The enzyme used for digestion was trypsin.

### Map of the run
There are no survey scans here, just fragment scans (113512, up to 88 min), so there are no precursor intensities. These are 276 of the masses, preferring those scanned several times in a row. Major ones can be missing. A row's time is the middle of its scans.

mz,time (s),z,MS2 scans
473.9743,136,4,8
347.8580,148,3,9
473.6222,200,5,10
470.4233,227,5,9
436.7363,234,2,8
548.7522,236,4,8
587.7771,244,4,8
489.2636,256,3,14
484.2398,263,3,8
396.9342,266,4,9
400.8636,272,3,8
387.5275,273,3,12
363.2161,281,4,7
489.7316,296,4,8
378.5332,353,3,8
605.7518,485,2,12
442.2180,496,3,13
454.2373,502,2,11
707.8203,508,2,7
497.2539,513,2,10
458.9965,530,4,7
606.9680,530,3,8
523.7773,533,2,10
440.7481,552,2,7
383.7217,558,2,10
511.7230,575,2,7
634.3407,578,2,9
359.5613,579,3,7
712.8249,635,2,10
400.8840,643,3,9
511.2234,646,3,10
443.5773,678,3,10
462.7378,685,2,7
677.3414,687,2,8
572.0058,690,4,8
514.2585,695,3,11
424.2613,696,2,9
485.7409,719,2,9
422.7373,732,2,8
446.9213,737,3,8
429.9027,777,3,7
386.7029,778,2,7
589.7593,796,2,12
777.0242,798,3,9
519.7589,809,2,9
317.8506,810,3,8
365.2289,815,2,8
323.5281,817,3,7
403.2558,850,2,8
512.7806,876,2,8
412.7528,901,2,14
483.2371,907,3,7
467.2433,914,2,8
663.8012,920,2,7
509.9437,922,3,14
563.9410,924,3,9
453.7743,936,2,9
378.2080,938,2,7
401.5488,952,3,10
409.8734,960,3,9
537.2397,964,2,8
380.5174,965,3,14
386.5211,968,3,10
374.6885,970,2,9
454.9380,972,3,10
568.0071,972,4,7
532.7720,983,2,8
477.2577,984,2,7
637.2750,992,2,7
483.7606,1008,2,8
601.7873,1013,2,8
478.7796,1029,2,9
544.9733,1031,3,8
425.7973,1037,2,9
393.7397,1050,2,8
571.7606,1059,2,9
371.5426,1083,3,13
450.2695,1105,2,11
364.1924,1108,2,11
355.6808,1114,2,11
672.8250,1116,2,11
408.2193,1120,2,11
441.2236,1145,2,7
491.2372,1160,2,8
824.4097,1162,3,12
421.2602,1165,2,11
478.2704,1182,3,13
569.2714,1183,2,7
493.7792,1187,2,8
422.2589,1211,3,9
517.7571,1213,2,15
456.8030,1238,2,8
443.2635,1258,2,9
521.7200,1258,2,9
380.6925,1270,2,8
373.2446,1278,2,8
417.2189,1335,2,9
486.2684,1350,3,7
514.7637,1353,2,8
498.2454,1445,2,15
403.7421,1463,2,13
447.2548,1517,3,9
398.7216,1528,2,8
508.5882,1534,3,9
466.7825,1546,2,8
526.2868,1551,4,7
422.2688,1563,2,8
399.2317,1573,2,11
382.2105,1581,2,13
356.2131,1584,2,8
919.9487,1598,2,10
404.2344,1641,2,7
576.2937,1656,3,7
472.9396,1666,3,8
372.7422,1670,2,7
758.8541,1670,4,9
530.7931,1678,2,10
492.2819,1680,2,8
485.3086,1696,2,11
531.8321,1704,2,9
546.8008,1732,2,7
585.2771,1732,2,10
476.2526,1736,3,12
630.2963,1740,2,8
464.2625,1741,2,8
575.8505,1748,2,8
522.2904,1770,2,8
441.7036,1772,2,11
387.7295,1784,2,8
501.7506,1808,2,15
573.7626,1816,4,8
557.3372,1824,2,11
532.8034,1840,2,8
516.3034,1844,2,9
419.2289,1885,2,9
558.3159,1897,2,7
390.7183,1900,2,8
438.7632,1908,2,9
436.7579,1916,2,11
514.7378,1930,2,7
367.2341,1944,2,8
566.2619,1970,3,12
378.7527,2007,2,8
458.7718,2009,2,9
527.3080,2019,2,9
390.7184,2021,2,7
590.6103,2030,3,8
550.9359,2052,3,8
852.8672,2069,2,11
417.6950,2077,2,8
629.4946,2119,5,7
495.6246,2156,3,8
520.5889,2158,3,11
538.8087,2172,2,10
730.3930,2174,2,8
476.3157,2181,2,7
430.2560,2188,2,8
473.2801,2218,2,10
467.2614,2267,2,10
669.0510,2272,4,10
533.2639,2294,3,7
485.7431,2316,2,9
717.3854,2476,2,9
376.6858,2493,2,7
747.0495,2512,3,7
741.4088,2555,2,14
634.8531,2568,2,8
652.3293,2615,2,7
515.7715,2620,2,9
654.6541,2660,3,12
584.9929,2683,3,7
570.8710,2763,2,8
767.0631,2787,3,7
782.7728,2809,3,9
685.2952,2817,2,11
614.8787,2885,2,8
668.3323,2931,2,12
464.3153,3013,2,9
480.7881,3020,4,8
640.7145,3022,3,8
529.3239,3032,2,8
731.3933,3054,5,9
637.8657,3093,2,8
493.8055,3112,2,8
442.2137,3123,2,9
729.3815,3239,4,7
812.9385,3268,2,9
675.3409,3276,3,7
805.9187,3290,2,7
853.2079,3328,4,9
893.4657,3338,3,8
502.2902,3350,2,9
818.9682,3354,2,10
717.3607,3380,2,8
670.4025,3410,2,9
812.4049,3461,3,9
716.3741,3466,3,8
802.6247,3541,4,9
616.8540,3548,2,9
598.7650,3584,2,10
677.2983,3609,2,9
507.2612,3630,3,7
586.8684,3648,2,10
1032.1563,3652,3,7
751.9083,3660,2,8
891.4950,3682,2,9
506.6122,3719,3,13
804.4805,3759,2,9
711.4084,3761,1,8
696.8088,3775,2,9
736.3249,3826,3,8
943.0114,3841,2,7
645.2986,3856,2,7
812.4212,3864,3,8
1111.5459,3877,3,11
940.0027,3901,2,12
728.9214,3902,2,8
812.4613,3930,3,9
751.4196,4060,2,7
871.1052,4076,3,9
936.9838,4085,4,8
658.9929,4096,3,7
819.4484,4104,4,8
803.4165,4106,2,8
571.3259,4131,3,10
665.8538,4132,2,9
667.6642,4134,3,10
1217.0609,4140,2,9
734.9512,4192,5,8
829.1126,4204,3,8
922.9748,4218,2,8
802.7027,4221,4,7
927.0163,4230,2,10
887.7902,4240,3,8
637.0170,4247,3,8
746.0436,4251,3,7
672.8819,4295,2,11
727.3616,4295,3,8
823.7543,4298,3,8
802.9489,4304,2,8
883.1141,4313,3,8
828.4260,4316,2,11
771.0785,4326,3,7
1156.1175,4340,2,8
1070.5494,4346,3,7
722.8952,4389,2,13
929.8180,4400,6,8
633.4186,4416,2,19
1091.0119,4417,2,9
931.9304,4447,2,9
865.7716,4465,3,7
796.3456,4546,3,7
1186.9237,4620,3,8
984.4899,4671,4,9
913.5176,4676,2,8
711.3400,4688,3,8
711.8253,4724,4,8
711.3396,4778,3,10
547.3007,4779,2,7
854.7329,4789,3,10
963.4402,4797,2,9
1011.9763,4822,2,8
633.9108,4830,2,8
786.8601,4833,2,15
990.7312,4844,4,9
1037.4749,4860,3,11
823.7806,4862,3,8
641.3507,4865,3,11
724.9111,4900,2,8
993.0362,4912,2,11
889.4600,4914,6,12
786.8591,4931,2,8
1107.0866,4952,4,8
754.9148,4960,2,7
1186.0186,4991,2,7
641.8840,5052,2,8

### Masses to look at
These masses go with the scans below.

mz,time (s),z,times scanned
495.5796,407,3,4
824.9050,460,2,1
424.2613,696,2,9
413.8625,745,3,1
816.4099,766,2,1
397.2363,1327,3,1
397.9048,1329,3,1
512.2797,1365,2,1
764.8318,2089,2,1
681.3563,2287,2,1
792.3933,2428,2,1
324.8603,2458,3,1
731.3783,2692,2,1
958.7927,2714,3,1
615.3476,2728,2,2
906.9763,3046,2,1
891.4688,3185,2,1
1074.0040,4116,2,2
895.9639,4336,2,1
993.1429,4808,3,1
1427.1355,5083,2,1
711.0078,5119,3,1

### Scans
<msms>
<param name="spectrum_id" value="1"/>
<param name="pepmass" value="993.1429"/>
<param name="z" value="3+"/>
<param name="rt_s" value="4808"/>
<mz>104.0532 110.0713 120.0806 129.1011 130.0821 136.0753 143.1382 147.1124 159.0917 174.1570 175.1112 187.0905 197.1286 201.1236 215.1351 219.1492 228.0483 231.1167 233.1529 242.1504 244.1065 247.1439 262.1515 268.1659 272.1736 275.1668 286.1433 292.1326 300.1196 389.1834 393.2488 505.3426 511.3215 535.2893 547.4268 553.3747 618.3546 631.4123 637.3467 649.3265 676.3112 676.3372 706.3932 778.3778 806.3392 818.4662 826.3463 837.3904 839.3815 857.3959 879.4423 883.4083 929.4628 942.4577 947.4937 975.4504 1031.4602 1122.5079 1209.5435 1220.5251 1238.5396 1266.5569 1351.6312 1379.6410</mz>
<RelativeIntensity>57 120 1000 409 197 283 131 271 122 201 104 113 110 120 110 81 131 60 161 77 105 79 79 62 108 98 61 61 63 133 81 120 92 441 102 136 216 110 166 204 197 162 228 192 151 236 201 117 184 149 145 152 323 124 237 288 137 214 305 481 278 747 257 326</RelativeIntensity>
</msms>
Fragment ions:
147.1124	y1
275.1668	y2
535.2893	y4
649.3265	y5
778.3778	y6
1122.5079	y9
1209.5435	y10
1266.5569	y11
1379.6410	y12
826.3463	b8
1238.5396	b12
1351.6312	b13
129.1011	y1-H2O
1220.5251	b12-H2O
201.1236	internal SL
219.1492	internal FV-CO
247.1439	internal FV
292.1326	internal YQ
300.1196	internal SPD
389.1834	internal PYQ
120.0806	immonium F
136.0753	immonium Y
Sequence: QFSGFDGSPDSLLFVLGSTNEENPYQK with an M+1 precursor
Conf.: 90%

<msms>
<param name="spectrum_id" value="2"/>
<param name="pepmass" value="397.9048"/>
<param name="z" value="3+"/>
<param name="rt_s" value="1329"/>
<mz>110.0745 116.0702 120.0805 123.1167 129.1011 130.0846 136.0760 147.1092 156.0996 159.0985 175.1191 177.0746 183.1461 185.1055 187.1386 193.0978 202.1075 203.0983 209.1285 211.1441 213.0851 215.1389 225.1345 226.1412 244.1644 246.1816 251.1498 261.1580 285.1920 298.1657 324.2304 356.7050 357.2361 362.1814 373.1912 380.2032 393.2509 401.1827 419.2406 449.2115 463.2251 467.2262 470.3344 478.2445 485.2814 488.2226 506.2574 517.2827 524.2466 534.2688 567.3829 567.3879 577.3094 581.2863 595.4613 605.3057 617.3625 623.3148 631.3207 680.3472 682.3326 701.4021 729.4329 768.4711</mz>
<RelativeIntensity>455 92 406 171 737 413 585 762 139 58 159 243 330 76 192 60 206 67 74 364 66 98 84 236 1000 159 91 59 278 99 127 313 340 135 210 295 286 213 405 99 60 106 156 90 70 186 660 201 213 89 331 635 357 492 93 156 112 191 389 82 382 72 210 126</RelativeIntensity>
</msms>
Fragment ions:
244.1644	y2
470.3344	y4
567.3879	y5
467.2262	b4
524.2466	b5
623.3148	b6
129.1011	y1-H2O
130.0846	y1-NH3
362.1814	b3-H2O
449.2115	b4-H2O
605.3057	b6-H2O
215.1389	a2
324.2304	internal PLL
Sequence: ELHSGVPLLPK with an M+2 precursor
Conf.: 99%

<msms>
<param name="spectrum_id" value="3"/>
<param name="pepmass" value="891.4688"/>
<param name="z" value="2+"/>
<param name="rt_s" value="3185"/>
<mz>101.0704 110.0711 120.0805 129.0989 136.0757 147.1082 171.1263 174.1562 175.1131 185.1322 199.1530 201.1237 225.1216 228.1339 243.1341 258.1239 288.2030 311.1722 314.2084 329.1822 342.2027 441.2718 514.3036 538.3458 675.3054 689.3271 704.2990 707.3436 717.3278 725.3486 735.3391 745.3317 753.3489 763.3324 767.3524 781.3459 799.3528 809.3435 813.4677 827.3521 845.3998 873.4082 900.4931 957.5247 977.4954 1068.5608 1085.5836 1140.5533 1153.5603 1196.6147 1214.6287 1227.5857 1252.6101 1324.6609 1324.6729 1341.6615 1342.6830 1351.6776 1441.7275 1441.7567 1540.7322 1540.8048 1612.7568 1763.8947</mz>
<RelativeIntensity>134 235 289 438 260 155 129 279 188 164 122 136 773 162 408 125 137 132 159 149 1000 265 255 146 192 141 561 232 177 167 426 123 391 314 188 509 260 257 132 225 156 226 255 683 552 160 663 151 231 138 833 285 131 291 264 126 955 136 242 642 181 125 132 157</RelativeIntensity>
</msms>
Fragment ions:
767.3524	y7
977.4954	y9
1140.5533	y10
1227.5857	y11
1540.8048	y14
329.1822	b3
225.1216	b2-NH3
311.1722	b3-H2O
101.0704	immonium Q
136.0757	immonium Y
Sequence: LQSLLSYPIYGDEVGK
Conf.: 90%

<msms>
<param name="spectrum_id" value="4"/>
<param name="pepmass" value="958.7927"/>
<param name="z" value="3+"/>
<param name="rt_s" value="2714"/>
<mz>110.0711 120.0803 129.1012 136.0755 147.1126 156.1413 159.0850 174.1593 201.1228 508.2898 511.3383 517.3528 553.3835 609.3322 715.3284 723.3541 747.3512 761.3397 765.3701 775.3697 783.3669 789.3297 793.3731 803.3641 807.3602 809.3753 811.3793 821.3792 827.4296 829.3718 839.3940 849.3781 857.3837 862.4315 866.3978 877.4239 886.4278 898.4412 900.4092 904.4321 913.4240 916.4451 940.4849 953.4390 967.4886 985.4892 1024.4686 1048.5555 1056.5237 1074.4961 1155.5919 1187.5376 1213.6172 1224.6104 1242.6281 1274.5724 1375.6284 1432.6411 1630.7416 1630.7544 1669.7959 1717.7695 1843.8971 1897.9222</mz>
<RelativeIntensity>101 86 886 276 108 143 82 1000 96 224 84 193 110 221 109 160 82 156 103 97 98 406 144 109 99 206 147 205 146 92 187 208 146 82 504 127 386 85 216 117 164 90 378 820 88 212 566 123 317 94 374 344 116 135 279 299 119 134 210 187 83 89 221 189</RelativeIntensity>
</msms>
Fragment ions:
508.2898	y4
809.3753	y7
866.3978	y8
953.4390	y9
1024.4686	y10
1187.5376	y11
1274.5724	y12
1375.6284	y13
1432.6411	y14
1630.7416	y16
1717.7695	y17
723.3541	b7
886.4278	b8
985.4892	b9
1056.5237	b10
1155.5919	b11
1242.6281	b12
849.3781	y8-NH3
807.3602	y16-NH3++
900.4092	y18-NH3++
967.4886	b9-H2O
1224.6104	b12-H2O
916.4451	b18-NH3++
110.0711	immonium H
120.0803	immonium F
136.0755	immonium Y
Sequence: GHFGPLNYVAVSPTGTSYASGGEDGYIR with an M+2 precursor
Conf.: 99%

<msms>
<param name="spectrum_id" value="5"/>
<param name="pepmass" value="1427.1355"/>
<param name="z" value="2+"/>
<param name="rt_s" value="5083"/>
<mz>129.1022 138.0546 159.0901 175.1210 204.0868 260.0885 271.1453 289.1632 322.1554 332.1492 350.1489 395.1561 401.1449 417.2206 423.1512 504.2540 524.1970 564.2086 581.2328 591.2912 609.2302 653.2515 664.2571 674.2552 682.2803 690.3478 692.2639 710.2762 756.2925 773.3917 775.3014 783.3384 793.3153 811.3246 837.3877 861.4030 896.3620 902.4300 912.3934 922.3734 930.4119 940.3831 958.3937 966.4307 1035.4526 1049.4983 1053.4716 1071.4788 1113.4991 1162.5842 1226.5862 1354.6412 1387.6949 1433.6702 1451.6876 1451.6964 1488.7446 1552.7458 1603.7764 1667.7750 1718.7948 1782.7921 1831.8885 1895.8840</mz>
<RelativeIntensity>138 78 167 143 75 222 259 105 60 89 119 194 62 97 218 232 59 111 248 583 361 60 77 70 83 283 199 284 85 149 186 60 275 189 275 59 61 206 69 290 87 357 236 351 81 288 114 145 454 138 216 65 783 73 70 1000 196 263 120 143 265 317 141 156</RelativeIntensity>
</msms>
Fragment ions:
175.1210	y1
289.1632	y2
417.2206	y3
504.2540	y4
591.2912	y5
690.3478	y6
837.3877	y7
966.4307	y8
1113.4991	y9
1226.5862	y10
1354.6412	y11
1451.6964	y12
1552.7458	y13
1667.7750	y14
1782.7921	y15
1895.8840	y16
260.0885	b3
423.1512	b4
609.2302	b5
710.2762	b6
811.3246	b7
958.3937	b8
1071.4788	b9
773.3917	y7-CH4SO
902.4300	y8-CH4SO
1049.4983	y9-CH4SO
1162.5842	y10-CH4SO
1387.6949	y12-CH4SO
1433.6702	y12-H2O
1488.7446	y13-CH4SO
1603.7764	y14-CH4SO
1718.7948	y15-CH4SO
1831.8885	y16-CH4SO
692.2639	b6-H2O
793.3153	b7-H2O
940.3831	b8-H2O
1053.4716	b9-H2O
395.1561	a4
581.2328	a5
682.2803	a6
322.1554	internal YW-CO
350.1489	internal YW
159.0901	immonium W
Sequence: SGDYWTTFIDDTPQLFEM(+15.99)VSSQNR
Conf.: 99%

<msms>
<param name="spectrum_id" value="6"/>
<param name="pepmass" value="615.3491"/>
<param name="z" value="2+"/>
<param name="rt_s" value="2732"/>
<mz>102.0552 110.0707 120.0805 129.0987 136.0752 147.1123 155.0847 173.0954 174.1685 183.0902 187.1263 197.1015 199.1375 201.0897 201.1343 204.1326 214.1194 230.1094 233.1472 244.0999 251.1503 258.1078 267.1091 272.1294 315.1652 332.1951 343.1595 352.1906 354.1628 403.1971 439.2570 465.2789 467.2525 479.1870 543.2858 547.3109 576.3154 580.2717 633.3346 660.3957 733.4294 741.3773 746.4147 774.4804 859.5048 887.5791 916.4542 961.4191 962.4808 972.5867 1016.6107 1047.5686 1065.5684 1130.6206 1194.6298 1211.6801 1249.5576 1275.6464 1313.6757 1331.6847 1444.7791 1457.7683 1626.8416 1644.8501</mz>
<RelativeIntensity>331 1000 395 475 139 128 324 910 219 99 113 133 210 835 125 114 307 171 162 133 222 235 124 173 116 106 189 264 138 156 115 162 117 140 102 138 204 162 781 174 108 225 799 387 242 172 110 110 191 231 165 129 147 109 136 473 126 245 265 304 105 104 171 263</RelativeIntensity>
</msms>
Fragment ions:
147.1123	y1
204.1326	y2
332.1951	y3
576.3154	y5
633.3346	y6
746.4147	y7
859.5048	y8
972.5867	y9
258.1078	b2
315.1652	y3-NH3
354.1628	b3-NH3
467.2525	b4-NH3
733.4294	b7-H2O
1065.5684	b10-H2O
230.1094	a2
102.0552	immonium E
120.0805	immonium F
Sequence: QELILGPFQGK
Conf.: 99%

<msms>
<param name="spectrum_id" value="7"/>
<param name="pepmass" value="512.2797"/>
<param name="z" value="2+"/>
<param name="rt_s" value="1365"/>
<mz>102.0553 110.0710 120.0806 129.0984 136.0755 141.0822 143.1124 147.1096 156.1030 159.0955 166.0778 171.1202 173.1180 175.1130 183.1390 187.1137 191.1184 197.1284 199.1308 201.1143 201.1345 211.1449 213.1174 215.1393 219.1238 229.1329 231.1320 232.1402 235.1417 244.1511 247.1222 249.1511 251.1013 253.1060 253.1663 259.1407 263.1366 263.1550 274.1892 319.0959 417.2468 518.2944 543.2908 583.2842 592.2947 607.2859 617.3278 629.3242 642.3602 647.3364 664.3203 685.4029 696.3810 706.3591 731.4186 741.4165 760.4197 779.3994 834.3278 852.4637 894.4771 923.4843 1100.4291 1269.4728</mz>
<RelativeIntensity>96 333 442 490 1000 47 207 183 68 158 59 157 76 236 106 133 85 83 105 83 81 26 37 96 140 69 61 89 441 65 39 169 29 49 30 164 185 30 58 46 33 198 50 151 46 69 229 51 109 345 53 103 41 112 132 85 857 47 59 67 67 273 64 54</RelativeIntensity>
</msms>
Fragment ions:
417.2468	y3
518.2944	y4
647.3364	y5
760.4197	y6
923.4843	y7
263.1366	b2
629.3242	y5-H2O
235.1417	a2
102.0553	immonium E
136.0755	immonium Y
Sequence: VYLETLER with an M+1 precursor
Conf.: 99%

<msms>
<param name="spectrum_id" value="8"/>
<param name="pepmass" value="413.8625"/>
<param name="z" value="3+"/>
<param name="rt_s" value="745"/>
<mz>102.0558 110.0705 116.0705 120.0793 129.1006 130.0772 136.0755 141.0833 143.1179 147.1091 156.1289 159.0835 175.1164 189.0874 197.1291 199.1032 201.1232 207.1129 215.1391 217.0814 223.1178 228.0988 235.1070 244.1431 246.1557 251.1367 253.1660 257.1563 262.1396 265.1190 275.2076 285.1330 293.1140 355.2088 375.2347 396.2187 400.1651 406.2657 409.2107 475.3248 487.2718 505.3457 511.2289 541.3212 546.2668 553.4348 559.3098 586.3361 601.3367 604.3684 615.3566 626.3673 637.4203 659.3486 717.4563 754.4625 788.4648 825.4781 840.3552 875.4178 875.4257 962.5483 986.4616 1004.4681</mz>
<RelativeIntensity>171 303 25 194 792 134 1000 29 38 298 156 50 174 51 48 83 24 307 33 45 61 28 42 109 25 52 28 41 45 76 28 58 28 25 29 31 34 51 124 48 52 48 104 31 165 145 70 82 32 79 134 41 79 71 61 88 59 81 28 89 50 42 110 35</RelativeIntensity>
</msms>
Fragment ions:
262.1396	y2
409.2107	y3
546.2668	y4
659.3486	y5
875.4257	y7
1004.4681	y8
235.1070	b2
129.1006	y1-H2O
986.4616	y8-H2O
207.1129	a2
102.0558	immonium E
110.0705	immonium H
120.0793	immonium F
136.0755	immonium Y
Sequence: AYESEIHFDK with an M+1 precursor
Conf.: 95%

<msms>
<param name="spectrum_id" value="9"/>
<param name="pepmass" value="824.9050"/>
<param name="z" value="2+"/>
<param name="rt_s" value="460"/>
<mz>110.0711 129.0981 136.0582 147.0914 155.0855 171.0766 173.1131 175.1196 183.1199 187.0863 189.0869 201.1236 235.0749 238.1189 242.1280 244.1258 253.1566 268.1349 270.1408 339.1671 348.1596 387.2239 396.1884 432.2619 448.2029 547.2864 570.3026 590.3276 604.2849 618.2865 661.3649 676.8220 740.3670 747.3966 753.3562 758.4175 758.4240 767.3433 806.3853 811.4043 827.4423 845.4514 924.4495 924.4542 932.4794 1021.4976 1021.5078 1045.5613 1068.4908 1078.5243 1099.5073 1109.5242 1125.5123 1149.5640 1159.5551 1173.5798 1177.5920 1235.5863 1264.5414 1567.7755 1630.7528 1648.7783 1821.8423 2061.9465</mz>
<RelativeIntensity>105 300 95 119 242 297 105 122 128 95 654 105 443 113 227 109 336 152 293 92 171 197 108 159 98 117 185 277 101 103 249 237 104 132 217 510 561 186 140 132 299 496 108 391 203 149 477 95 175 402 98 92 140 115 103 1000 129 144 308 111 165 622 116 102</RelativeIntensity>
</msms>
Fragment ions:
175.1196	y1
432.2619	y4
547.2864	y5
747.3966	y7
1173.5798	y11
235.0749	b2
348.1596	b3
171.0766	b2-CH4SO
Sequence: SM(+15.99)IQPSQNTVN(+0.98)GTVR
Conf.: 99%

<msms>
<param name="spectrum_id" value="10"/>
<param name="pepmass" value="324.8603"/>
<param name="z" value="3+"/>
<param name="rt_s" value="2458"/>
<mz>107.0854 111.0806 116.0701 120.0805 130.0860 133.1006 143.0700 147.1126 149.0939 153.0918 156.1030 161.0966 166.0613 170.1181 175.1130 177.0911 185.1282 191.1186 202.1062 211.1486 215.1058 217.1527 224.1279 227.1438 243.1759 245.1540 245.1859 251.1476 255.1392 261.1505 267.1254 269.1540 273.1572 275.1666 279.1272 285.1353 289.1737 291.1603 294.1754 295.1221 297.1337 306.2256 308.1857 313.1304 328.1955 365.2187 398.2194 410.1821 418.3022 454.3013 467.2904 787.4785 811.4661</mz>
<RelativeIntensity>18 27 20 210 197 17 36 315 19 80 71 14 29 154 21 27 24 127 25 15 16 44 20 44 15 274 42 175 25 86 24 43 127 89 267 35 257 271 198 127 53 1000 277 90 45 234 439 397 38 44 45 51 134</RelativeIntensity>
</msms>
Fragment ions:
147.1126	y1
294.1754	y2
365.2187	y3
251.1476	b2
398.2194	b3
130.0860	y1-NH3
120.0805	immonium F
Sequence: IHFPLAFK
Conf.: 85%

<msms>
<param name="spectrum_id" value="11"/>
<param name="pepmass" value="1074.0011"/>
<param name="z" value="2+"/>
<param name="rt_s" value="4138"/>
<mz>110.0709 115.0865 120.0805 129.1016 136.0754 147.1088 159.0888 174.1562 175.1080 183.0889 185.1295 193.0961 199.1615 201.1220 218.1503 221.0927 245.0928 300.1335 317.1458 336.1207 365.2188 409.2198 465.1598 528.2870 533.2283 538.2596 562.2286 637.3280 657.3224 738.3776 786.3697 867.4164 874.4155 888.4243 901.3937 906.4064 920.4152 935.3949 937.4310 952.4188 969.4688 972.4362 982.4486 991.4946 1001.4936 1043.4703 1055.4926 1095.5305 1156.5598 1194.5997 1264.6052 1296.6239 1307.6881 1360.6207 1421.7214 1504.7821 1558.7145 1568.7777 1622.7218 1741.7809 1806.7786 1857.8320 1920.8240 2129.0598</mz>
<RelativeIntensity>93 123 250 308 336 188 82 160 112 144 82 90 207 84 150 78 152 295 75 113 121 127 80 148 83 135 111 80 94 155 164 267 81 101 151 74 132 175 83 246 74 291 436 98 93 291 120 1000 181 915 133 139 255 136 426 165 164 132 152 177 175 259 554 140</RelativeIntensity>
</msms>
Fragment ions:
409.2198	y3
538.2596	y4
637.3280	y5
738.3776	y6
867.4164	y7
982.4486	y8
1095.5305	y9
1194.5997	y10
1307.6881	y11
1421.7214	y12
1568.7777	y13
221.0927	b2
336.1207	b3
465.1598	b4
952.4188	b8
935.3949	b8-NH3
193.0961	a2
201.1220	internal TV
136.0754	immonium Y
Sequence: GYDELM(+15.99)NLVLDETVEYAR with an M+1 precursor
Conf.: 99%

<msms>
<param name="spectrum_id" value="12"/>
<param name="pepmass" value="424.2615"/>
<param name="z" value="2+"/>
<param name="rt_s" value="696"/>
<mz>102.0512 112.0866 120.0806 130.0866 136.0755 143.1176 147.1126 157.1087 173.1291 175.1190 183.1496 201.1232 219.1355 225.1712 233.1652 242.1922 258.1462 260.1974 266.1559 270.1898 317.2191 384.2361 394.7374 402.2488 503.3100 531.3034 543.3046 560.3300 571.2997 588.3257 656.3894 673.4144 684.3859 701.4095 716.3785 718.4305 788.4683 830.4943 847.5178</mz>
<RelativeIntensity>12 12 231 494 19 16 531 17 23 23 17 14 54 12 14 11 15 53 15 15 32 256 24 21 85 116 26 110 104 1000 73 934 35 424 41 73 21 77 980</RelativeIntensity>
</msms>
Fragment ions:
147.1126	y1
260.1974	y2
317.2191	y3
270.1898	b2
384.2361	b3
531.3034	b4
266.1559	b4++
588.3257	b5
701.4095	b6
130.0866	y1-NH3
571.2997	b5-NH3
684.3859	b6-NH3
503.3100	a4
560.3300	a5
673.4144	a6
847.5178	parent
112.0866	immonium R-NH3
120.0806	immonium F
Sequence: RINFGIK
Conf.: 99%

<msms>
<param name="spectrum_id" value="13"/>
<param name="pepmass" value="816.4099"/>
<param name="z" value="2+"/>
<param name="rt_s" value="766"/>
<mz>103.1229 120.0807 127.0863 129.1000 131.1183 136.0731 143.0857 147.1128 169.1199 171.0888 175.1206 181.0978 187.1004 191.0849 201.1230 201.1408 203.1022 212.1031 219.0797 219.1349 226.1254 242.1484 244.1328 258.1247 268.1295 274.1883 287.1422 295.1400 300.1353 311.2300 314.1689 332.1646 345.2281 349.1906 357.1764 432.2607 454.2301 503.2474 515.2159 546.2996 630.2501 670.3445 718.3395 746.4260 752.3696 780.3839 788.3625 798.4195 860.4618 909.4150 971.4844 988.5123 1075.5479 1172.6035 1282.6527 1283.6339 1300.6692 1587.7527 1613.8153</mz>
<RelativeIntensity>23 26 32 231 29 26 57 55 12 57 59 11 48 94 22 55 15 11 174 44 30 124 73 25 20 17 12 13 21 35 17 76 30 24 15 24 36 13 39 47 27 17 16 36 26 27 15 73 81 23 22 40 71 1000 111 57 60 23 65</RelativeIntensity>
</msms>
Fragment ions:
175.1206	y1
274.1883	y2
432.2607	y4
546.2996	y5
746.4260	y7
860.4618	y8
988.5123	y9
1075.5479	y10
1172.6035	y11
1300.6692	y12
219.0797	b2
332.1646	b3
971.4844	y9-NH3
1282.6527	y12-H2O
1283.6339	y12-NH3
191.0849	a2
201.1230	internal TV
242.1484	internal IQ
Sequence: SMIQPSQNTVNGTVR
Conf.: 99%

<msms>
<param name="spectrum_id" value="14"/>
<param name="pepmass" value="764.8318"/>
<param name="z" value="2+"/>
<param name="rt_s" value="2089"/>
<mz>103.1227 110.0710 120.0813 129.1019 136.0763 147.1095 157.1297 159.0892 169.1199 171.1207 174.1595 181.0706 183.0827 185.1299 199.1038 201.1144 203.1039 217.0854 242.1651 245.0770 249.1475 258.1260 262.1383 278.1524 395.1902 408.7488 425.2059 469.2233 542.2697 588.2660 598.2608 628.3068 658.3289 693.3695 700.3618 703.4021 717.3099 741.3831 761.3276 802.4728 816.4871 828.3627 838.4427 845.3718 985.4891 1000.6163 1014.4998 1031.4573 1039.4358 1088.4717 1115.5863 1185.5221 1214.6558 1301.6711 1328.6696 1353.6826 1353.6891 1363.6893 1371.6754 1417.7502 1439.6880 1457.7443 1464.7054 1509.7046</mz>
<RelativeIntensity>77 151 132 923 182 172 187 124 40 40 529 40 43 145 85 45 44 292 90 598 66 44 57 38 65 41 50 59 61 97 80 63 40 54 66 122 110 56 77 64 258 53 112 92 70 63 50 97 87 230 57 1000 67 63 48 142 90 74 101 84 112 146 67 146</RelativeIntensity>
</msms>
Fragment ions:
262.1383	y2
425.2059	y3
588.2660	y4
717.3099	y5
845.3718	y6
1031.4573	y7
1088.4717	y8
1185.5221	y9
245.0770	b2
129.1019	y1-H2O
217.0854	a2
469.2233	internal PGWQ
598.2608	internal PGWQE
761.3276	internal PGWQEY
136.0763	immonium Y
159.0892	immonium W
Sequence: DEVPGWQEYYDK
Conf.: 99%

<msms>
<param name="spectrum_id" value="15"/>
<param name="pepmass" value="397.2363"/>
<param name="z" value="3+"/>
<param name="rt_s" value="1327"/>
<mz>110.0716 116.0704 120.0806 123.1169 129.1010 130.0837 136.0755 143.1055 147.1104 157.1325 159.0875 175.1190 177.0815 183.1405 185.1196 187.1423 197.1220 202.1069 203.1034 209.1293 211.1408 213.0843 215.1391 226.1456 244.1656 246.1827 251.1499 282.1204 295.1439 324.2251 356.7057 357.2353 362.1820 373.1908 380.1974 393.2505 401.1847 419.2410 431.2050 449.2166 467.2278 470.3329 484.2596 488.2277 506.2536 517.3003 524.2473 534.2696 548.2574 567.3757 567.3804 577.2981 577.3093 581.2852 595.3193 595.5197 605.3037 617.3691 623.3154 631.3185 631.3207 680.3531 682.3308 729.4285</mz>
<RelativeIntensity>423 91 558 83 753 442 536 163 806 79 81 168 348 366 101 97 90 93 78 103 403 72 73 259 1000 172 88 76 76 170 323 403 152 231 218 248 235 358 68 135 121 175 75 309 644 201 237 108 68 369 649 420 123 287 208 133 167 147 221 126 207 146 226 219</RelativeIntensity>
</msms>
Fragment ions:
147.1104	y1
244.1656	y2
470.3329	y4
567.3804	y5
380.1974	b3
467.2278	b4
524.2473	b5
623.3154	b6
129.1010	y1-H2O
130.0837	y1-NH3
362.1820	b3-H2O
449.2166	b4-H2O
605.3037	b6-H2O
215.1391	a2
595.3193	a6
282.1204	internal HSG
110.0716	immonium H
Sequence: ELHSGVPLLPK
Conf.: 99%

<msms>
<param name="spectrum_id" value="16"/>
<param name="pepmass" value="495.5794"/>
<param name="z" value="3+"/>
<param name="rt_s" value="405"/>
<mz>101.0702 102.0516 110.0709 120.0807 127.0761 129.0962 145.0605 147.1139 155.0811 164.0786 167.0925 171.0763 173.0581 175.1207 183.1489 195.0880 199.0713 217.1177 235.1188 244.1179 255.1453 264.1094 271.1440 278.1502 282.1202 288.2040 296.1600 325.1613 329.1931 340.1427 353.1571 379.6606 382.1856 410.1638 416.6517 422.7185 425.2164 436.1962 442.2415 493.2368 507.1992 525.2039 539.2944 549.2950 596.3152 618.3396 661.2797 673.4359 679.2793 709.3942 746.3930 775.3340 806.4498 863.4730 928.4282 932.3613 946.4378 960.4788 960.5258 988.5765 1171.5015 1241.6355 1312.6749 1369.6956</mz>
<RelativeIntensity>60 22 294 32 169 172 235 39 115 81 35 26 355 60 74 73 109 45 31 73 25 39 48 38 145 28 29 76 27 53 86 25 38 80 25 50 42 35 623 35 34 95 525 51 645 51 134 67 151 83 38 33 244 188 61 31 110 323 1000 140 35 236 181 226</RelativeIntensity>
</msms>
Fragment ions:
175.1207	y1
329.1931	y3
442.2415	y4
539.2944	y5
596.3152	y6
709.3942	y7
806.4498	y8
863.4730	y9
960.5258	y10
549.2950	y11++
1241.6355	y13
1312.6749	y14
1369.6956	y15
173.0581	b2
525.2039	b6
679.2793	b8
340.1427	b8++
946.4378	b11
255.1453	y2-NH3
425.2164	y4-NH3
507.1992	b6-H2O
379.6606	b9-H2O++
928.4282	b11-H2O
145.0605	a2
155.0811	internal PG
167.0925	internal GH-CO
171.0763	internal P(+15.99)G
195.0880	internal GH
235.1188	internal HP
264.1094	internal SGH-H2O
282.1202	internal SGH
353.1571	internal ASGH
110.0709	immonium H
Sequence: DGASGHPGPIGPP(+15.99)GPR
Conf.: 90%

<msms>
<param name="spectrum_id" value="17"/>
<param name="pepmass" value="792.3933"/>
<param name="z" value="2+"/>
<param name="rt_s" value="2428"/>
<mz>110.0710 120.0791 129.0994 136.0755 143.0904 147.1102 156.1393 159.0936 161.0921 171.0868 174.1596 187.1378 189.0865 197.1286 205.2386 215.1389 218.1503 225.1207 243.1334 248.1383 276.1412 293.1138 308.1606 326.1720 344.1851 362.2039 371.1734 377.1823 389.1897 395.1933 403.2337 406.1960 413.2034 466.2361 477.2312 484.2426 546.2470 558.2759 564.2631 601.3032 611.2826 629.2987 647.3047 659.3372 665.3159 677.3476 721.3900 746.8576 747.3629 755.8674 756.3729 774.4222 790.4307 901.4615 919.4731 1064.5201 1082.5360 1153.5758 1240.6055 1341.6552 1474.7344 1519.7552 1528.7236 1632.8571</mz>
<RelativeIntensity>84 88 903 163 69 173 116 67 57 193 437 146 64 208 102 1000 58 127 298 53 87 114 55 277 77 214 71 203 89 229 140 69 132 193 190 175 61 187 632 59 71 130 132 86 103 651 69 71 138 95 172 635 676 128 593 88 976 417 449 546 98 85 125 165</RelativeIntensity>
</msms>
Fragment ions:
362.2039	y3
477.2312	y4
564.2631	y5
677.3476	y6
790.4307	y7
919.4731	y8
1082.5360	y9
1153.5758	y10
1240.6055	y11
1341.6552	y12
243.1334	b2
344.1851	b3
665.3159	b6
546.2470	y5-H2O
659.3372	y6-H2O
901.4615	y8-H2O
1064.5201	y9-H2O
225.1207	b2-H2O
326.1720	b3-H2O
413.2034	b4-H2O
484.2426	b5-H2O
647.3047	b6-H2O
215.1389	a2
161.0921	internal TS-CO
189.0865	internal TS
293.1138	internal YE
406.1960	internal YEI
136.0755	immonium Y
Sequence: EITSAYEILSDSQK
Conf.: 99%

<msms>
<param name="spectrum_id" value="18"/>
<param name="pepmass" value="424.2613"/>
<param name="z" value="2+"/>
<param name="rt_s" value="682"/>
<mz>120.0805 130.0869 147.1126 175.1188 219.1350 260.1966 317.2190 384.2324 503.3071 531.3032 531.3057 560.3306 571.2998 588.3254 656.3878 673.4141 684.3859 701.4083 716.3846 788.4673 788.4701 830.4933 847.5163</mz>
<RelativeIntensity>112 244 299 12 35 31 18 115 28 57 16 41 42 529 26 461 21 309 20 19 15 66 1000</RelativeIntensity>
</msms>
Same precursor as scan 12 and at about the same time. Shared peaks include scan 12's b3, b4, b5, b6, y1, y2 and y3.
Fragment ions:
147.1126	y1
260.1966	y2
317.2190	y3
384.2324	b3
531.3032	b4
588.3254	b5
701.4083	b6
130.0869	y1-NH3
571.2998	b5-NH3
684.3859	b6-NH3
503.3071	a4
560.3306	a5
673.4141	a6
847.5163	parent
120.0805	immonium F
Sequence: RINFGIK
Conf.: 98%

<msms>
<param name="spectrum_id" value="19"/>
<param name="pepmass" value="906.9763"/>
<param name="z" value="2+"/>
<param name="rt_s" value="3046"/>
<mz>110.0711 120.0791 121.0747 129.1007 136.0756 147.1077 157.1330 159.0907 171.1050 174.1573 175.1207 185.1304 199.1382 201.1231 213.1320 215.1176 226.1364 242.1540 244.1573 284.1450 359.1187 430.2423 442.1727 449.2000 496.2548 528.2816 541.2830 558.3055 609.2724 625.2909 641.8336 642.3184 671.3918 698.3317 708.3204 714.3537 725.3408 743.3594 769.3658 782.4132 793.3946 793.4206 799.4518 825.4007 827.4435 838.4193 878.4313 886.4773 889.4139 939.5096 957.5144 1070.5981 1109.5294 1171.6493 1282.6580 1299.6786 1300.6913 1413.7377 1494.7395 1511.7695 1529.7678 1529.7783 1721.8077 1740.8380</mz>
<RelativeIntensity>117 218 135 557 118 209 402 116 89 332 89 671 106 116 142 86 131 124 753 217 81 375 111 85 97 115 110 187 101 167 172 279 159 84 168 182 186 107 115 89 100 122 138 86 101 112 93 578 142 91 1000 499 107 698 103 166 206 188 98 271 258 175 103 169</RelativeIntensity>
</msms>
Fragment ions:
430.2423	y3
558.3055	y4
671.3918	y5
799.4518	y6
886.4773	y7
957.5144	y8
1070.5981	y9
1171.6493	y10
1300.6913	y11
1529.7678	y13
185.1304	b2
642.3184	b6
743.3594	b7
541.2830	y4-NH3
782.4132	y6-NH3
939.5096	y8-H2O
1282.6580	y11-H2O
641.8336	y11-H2O++
1511.7695	y13-H2O
625.2909	b6-NH3
725.3408	b7-H2O
838.4193	b8-H2O
157.1330	a2
359.1187	internal DNE
159.0907	immonium W
Sequence: ALVDNETIASQIQWPK
Conf.: 99%

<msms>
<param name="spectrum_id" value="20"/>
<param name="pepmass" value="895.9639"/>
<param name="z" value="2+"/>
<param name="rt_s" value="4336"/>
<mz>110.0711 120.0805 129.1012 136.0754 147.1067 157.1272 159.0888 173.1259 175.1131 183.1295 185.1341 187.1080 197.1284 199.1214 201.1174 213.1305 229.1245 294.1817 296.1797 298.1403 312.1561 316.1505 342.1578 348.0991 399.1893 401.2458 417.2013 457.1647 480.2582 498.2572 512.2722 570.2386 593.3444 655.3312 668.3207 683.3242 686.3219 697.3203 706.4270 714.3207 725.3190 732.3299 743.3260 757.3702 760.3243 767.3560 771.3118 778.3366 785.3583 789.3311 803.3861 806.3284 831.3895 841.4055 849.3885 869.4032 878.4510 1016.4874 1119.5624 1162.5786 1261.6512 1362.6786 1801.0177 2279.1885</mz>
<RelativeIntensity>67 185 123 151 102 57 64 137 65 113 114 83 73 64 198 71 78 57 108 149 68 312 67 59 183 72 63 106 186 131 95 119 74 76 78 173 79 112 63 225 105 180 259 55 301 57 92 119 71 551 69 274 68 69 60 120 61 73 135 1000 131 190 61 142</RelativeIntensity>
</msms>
Fragment ions:
294.1817	y2
480.2582	y3
593.3444	y4
706.4270	y5
1162.5786	y9
1261.6512	y10
1362.6786	y11
316.1505	b3
129.1012	y1-H2O
298.1403	b3-H2O
512.2722	b5-H2O
173.1259	a2
312.1561	internal VPD
417.2013	internal SDIT
570.2386	internal PDEDL
683.3242	internal PDEDLL
120.0805	immonium F
159.0888	immonium W
Sequence: LSDITVPDEDLLWFK
Conf.: 99%

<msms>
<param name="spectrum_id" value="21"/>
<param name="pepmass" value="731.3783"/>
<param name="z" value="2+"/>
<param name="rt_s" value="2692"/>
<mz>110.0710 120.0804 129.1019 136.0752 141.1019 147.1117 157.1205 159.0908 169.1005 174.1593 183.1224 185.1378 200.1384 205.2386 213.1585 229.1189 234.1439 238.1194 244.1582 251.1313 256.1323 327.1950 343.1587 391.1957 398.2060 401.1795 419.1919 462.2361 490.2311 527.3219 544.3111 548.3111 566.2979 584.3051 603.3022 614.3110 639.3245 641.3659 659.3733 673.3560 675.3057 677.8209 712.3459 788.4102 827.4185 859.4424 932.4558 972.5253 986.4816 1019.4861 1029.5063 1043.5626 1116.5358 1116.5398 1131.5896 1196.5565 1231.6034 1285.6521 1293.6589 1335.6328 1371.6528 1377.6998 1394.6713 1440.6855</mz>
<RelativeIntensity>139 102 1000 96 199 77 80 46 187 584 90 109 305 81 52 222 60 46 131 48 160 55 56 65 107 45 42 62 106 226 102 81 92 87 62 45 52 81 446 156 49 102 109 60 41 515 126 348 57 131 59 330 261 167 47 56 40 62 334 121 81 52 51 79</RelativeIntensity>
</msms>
Fragment ions:
544.3111	y4
673.3560	y5
859.4424	y6
972.5253	y7
1043.5626	y8
1293.6589	y10
169.1005	b2
256.1323	b3
419.1919	b4
490.2311	b5
603.3022	b6
238.1194	b3-H2O
401.1795	b4-H2O
141.1019	a2
391.1957	a4
462.2361	a5
136.0752	immonium Y
159.0908	immonium W
Sequence: PASYAIWEQIQR
Conf.: 99%

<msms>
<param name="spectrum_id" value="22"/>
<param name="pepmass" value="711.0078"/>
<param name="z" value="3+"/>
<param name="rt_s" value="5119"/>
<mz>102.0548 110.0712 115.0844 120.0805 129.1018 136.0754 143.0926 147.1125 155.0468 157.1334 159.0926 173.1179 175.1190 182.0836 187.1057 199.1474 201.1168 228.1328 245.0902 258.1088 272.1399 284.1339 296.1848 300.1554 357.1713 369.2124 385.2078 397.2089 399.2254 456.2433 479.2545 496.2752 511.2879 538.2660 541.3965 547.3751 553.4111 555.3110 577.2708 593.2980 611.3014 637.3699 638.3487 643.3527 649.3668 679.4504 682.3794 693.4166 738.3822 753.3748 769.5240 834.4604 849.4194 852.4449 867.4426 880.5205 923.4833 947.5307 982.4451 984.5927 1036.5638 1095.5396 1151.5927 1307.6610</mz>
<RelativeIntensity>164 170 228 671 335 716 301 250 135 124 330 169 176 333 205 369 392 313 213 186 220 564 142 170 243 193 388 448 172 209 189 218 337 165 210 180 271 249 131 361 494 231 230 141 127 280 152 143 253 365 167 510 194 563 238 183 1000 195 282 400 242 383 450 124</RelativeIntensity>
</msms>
Fragment ions:
175.1190	y1
538.2660	y4
738.3822	y6
982.4451	y8
1095.5396	y9
1307.6610	y11
849.4194	y7-H2O
102.0548	immonium E
136.0754	immonium Y
Sequence: GYDELMNLVLDETVEYAR with an M+1 precursor
Conf.: 75%

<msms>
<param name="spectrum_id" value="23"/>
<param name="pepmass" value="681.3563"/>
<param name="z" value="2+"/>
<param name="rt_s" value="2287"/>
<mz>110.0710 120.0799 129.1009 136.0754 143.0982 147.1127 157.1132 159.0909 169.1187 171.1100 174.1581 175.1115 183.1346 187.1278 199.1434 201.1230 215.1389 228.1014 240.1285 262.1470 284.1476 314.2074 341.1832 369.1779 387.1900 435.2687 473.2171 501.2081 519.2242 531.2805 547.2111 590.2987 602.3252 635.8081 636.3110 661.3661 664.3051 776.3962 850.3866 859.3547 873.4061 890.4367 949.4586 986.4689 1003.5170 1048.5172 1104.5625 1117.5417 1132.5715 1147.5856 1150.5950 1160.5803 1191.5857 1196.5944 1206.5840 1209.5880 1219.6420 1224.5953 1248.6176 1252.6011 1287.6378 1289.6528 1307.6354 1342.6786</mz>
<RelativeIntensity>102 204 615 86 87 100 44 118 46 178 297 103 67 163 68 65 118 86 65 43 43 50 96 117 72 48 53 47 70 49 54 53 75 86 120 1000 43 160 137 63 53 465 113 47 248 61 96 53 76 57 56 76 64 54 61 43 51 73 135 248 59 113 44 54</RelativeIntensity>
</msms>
Fragment ions:
435.2687	y3
661.3661	y5
776.3962	y6
890.4367	y7
1003.5170	y8
1104.5625	y9
1191.5857	y10
1248.6176	y11
171.1100	b2
873.4061	y7-NH3
341.1832	b4-H2O
120.0799	immonium F
Sequence: LGSTLNDPEIFR
Conf.: 99%

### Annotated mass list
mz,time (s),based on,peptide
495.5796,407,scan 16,DGASGHPGPIGPP(+15.99)GPR
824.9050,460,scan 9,SM(+15.99)IQPSQNTVN(+0.98)GTVR
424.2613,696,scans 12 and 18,RINFGIK
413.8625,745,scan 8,AYESEIHFDK with an M+1 precursor
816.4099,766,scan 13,SMIQPSQNTVNGTVR
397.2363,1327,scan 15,ELHSGVPLLPK
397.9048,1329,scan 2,ELHSGVPLLPK with an M+2 precursor
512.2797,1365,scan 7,VYLETLER with an M+1 precursor
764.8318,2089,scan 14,DEVPGWQEYYDK
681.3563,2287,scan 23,LGSTLNDPEIFR
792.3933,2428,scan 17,EITSAYEILSDSQK
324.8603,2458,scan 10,IHFPLAFK
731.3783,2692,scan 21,PASYAIWEQIQR
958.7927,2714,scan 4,GHFGPLNYVAVSPTGTSYASGGEDGYIR with an M+2 precursor
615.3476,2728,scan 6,QELILGPFQGK
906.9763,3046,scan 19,ALVDNETIASQIQWPK
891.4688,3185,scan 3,LQSLLSYPIYGDEVGK
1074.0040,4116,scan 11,GYDELM(+15.99)NLVLDETVEYAR with an M+1 precursor
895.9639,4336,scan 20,LSDITVPDEDLLWFK
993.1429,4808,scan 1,QFSGFDGSPDSLLFVLGSTNEENPYQK with an M+1 precursor
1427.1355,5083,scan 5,SGDYWTTFIDDTPQLFEM(+15.99)VSSQNR
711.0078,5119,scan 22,GYDELMNLVLDETVEYAR with an M+1 precursor (uncertain)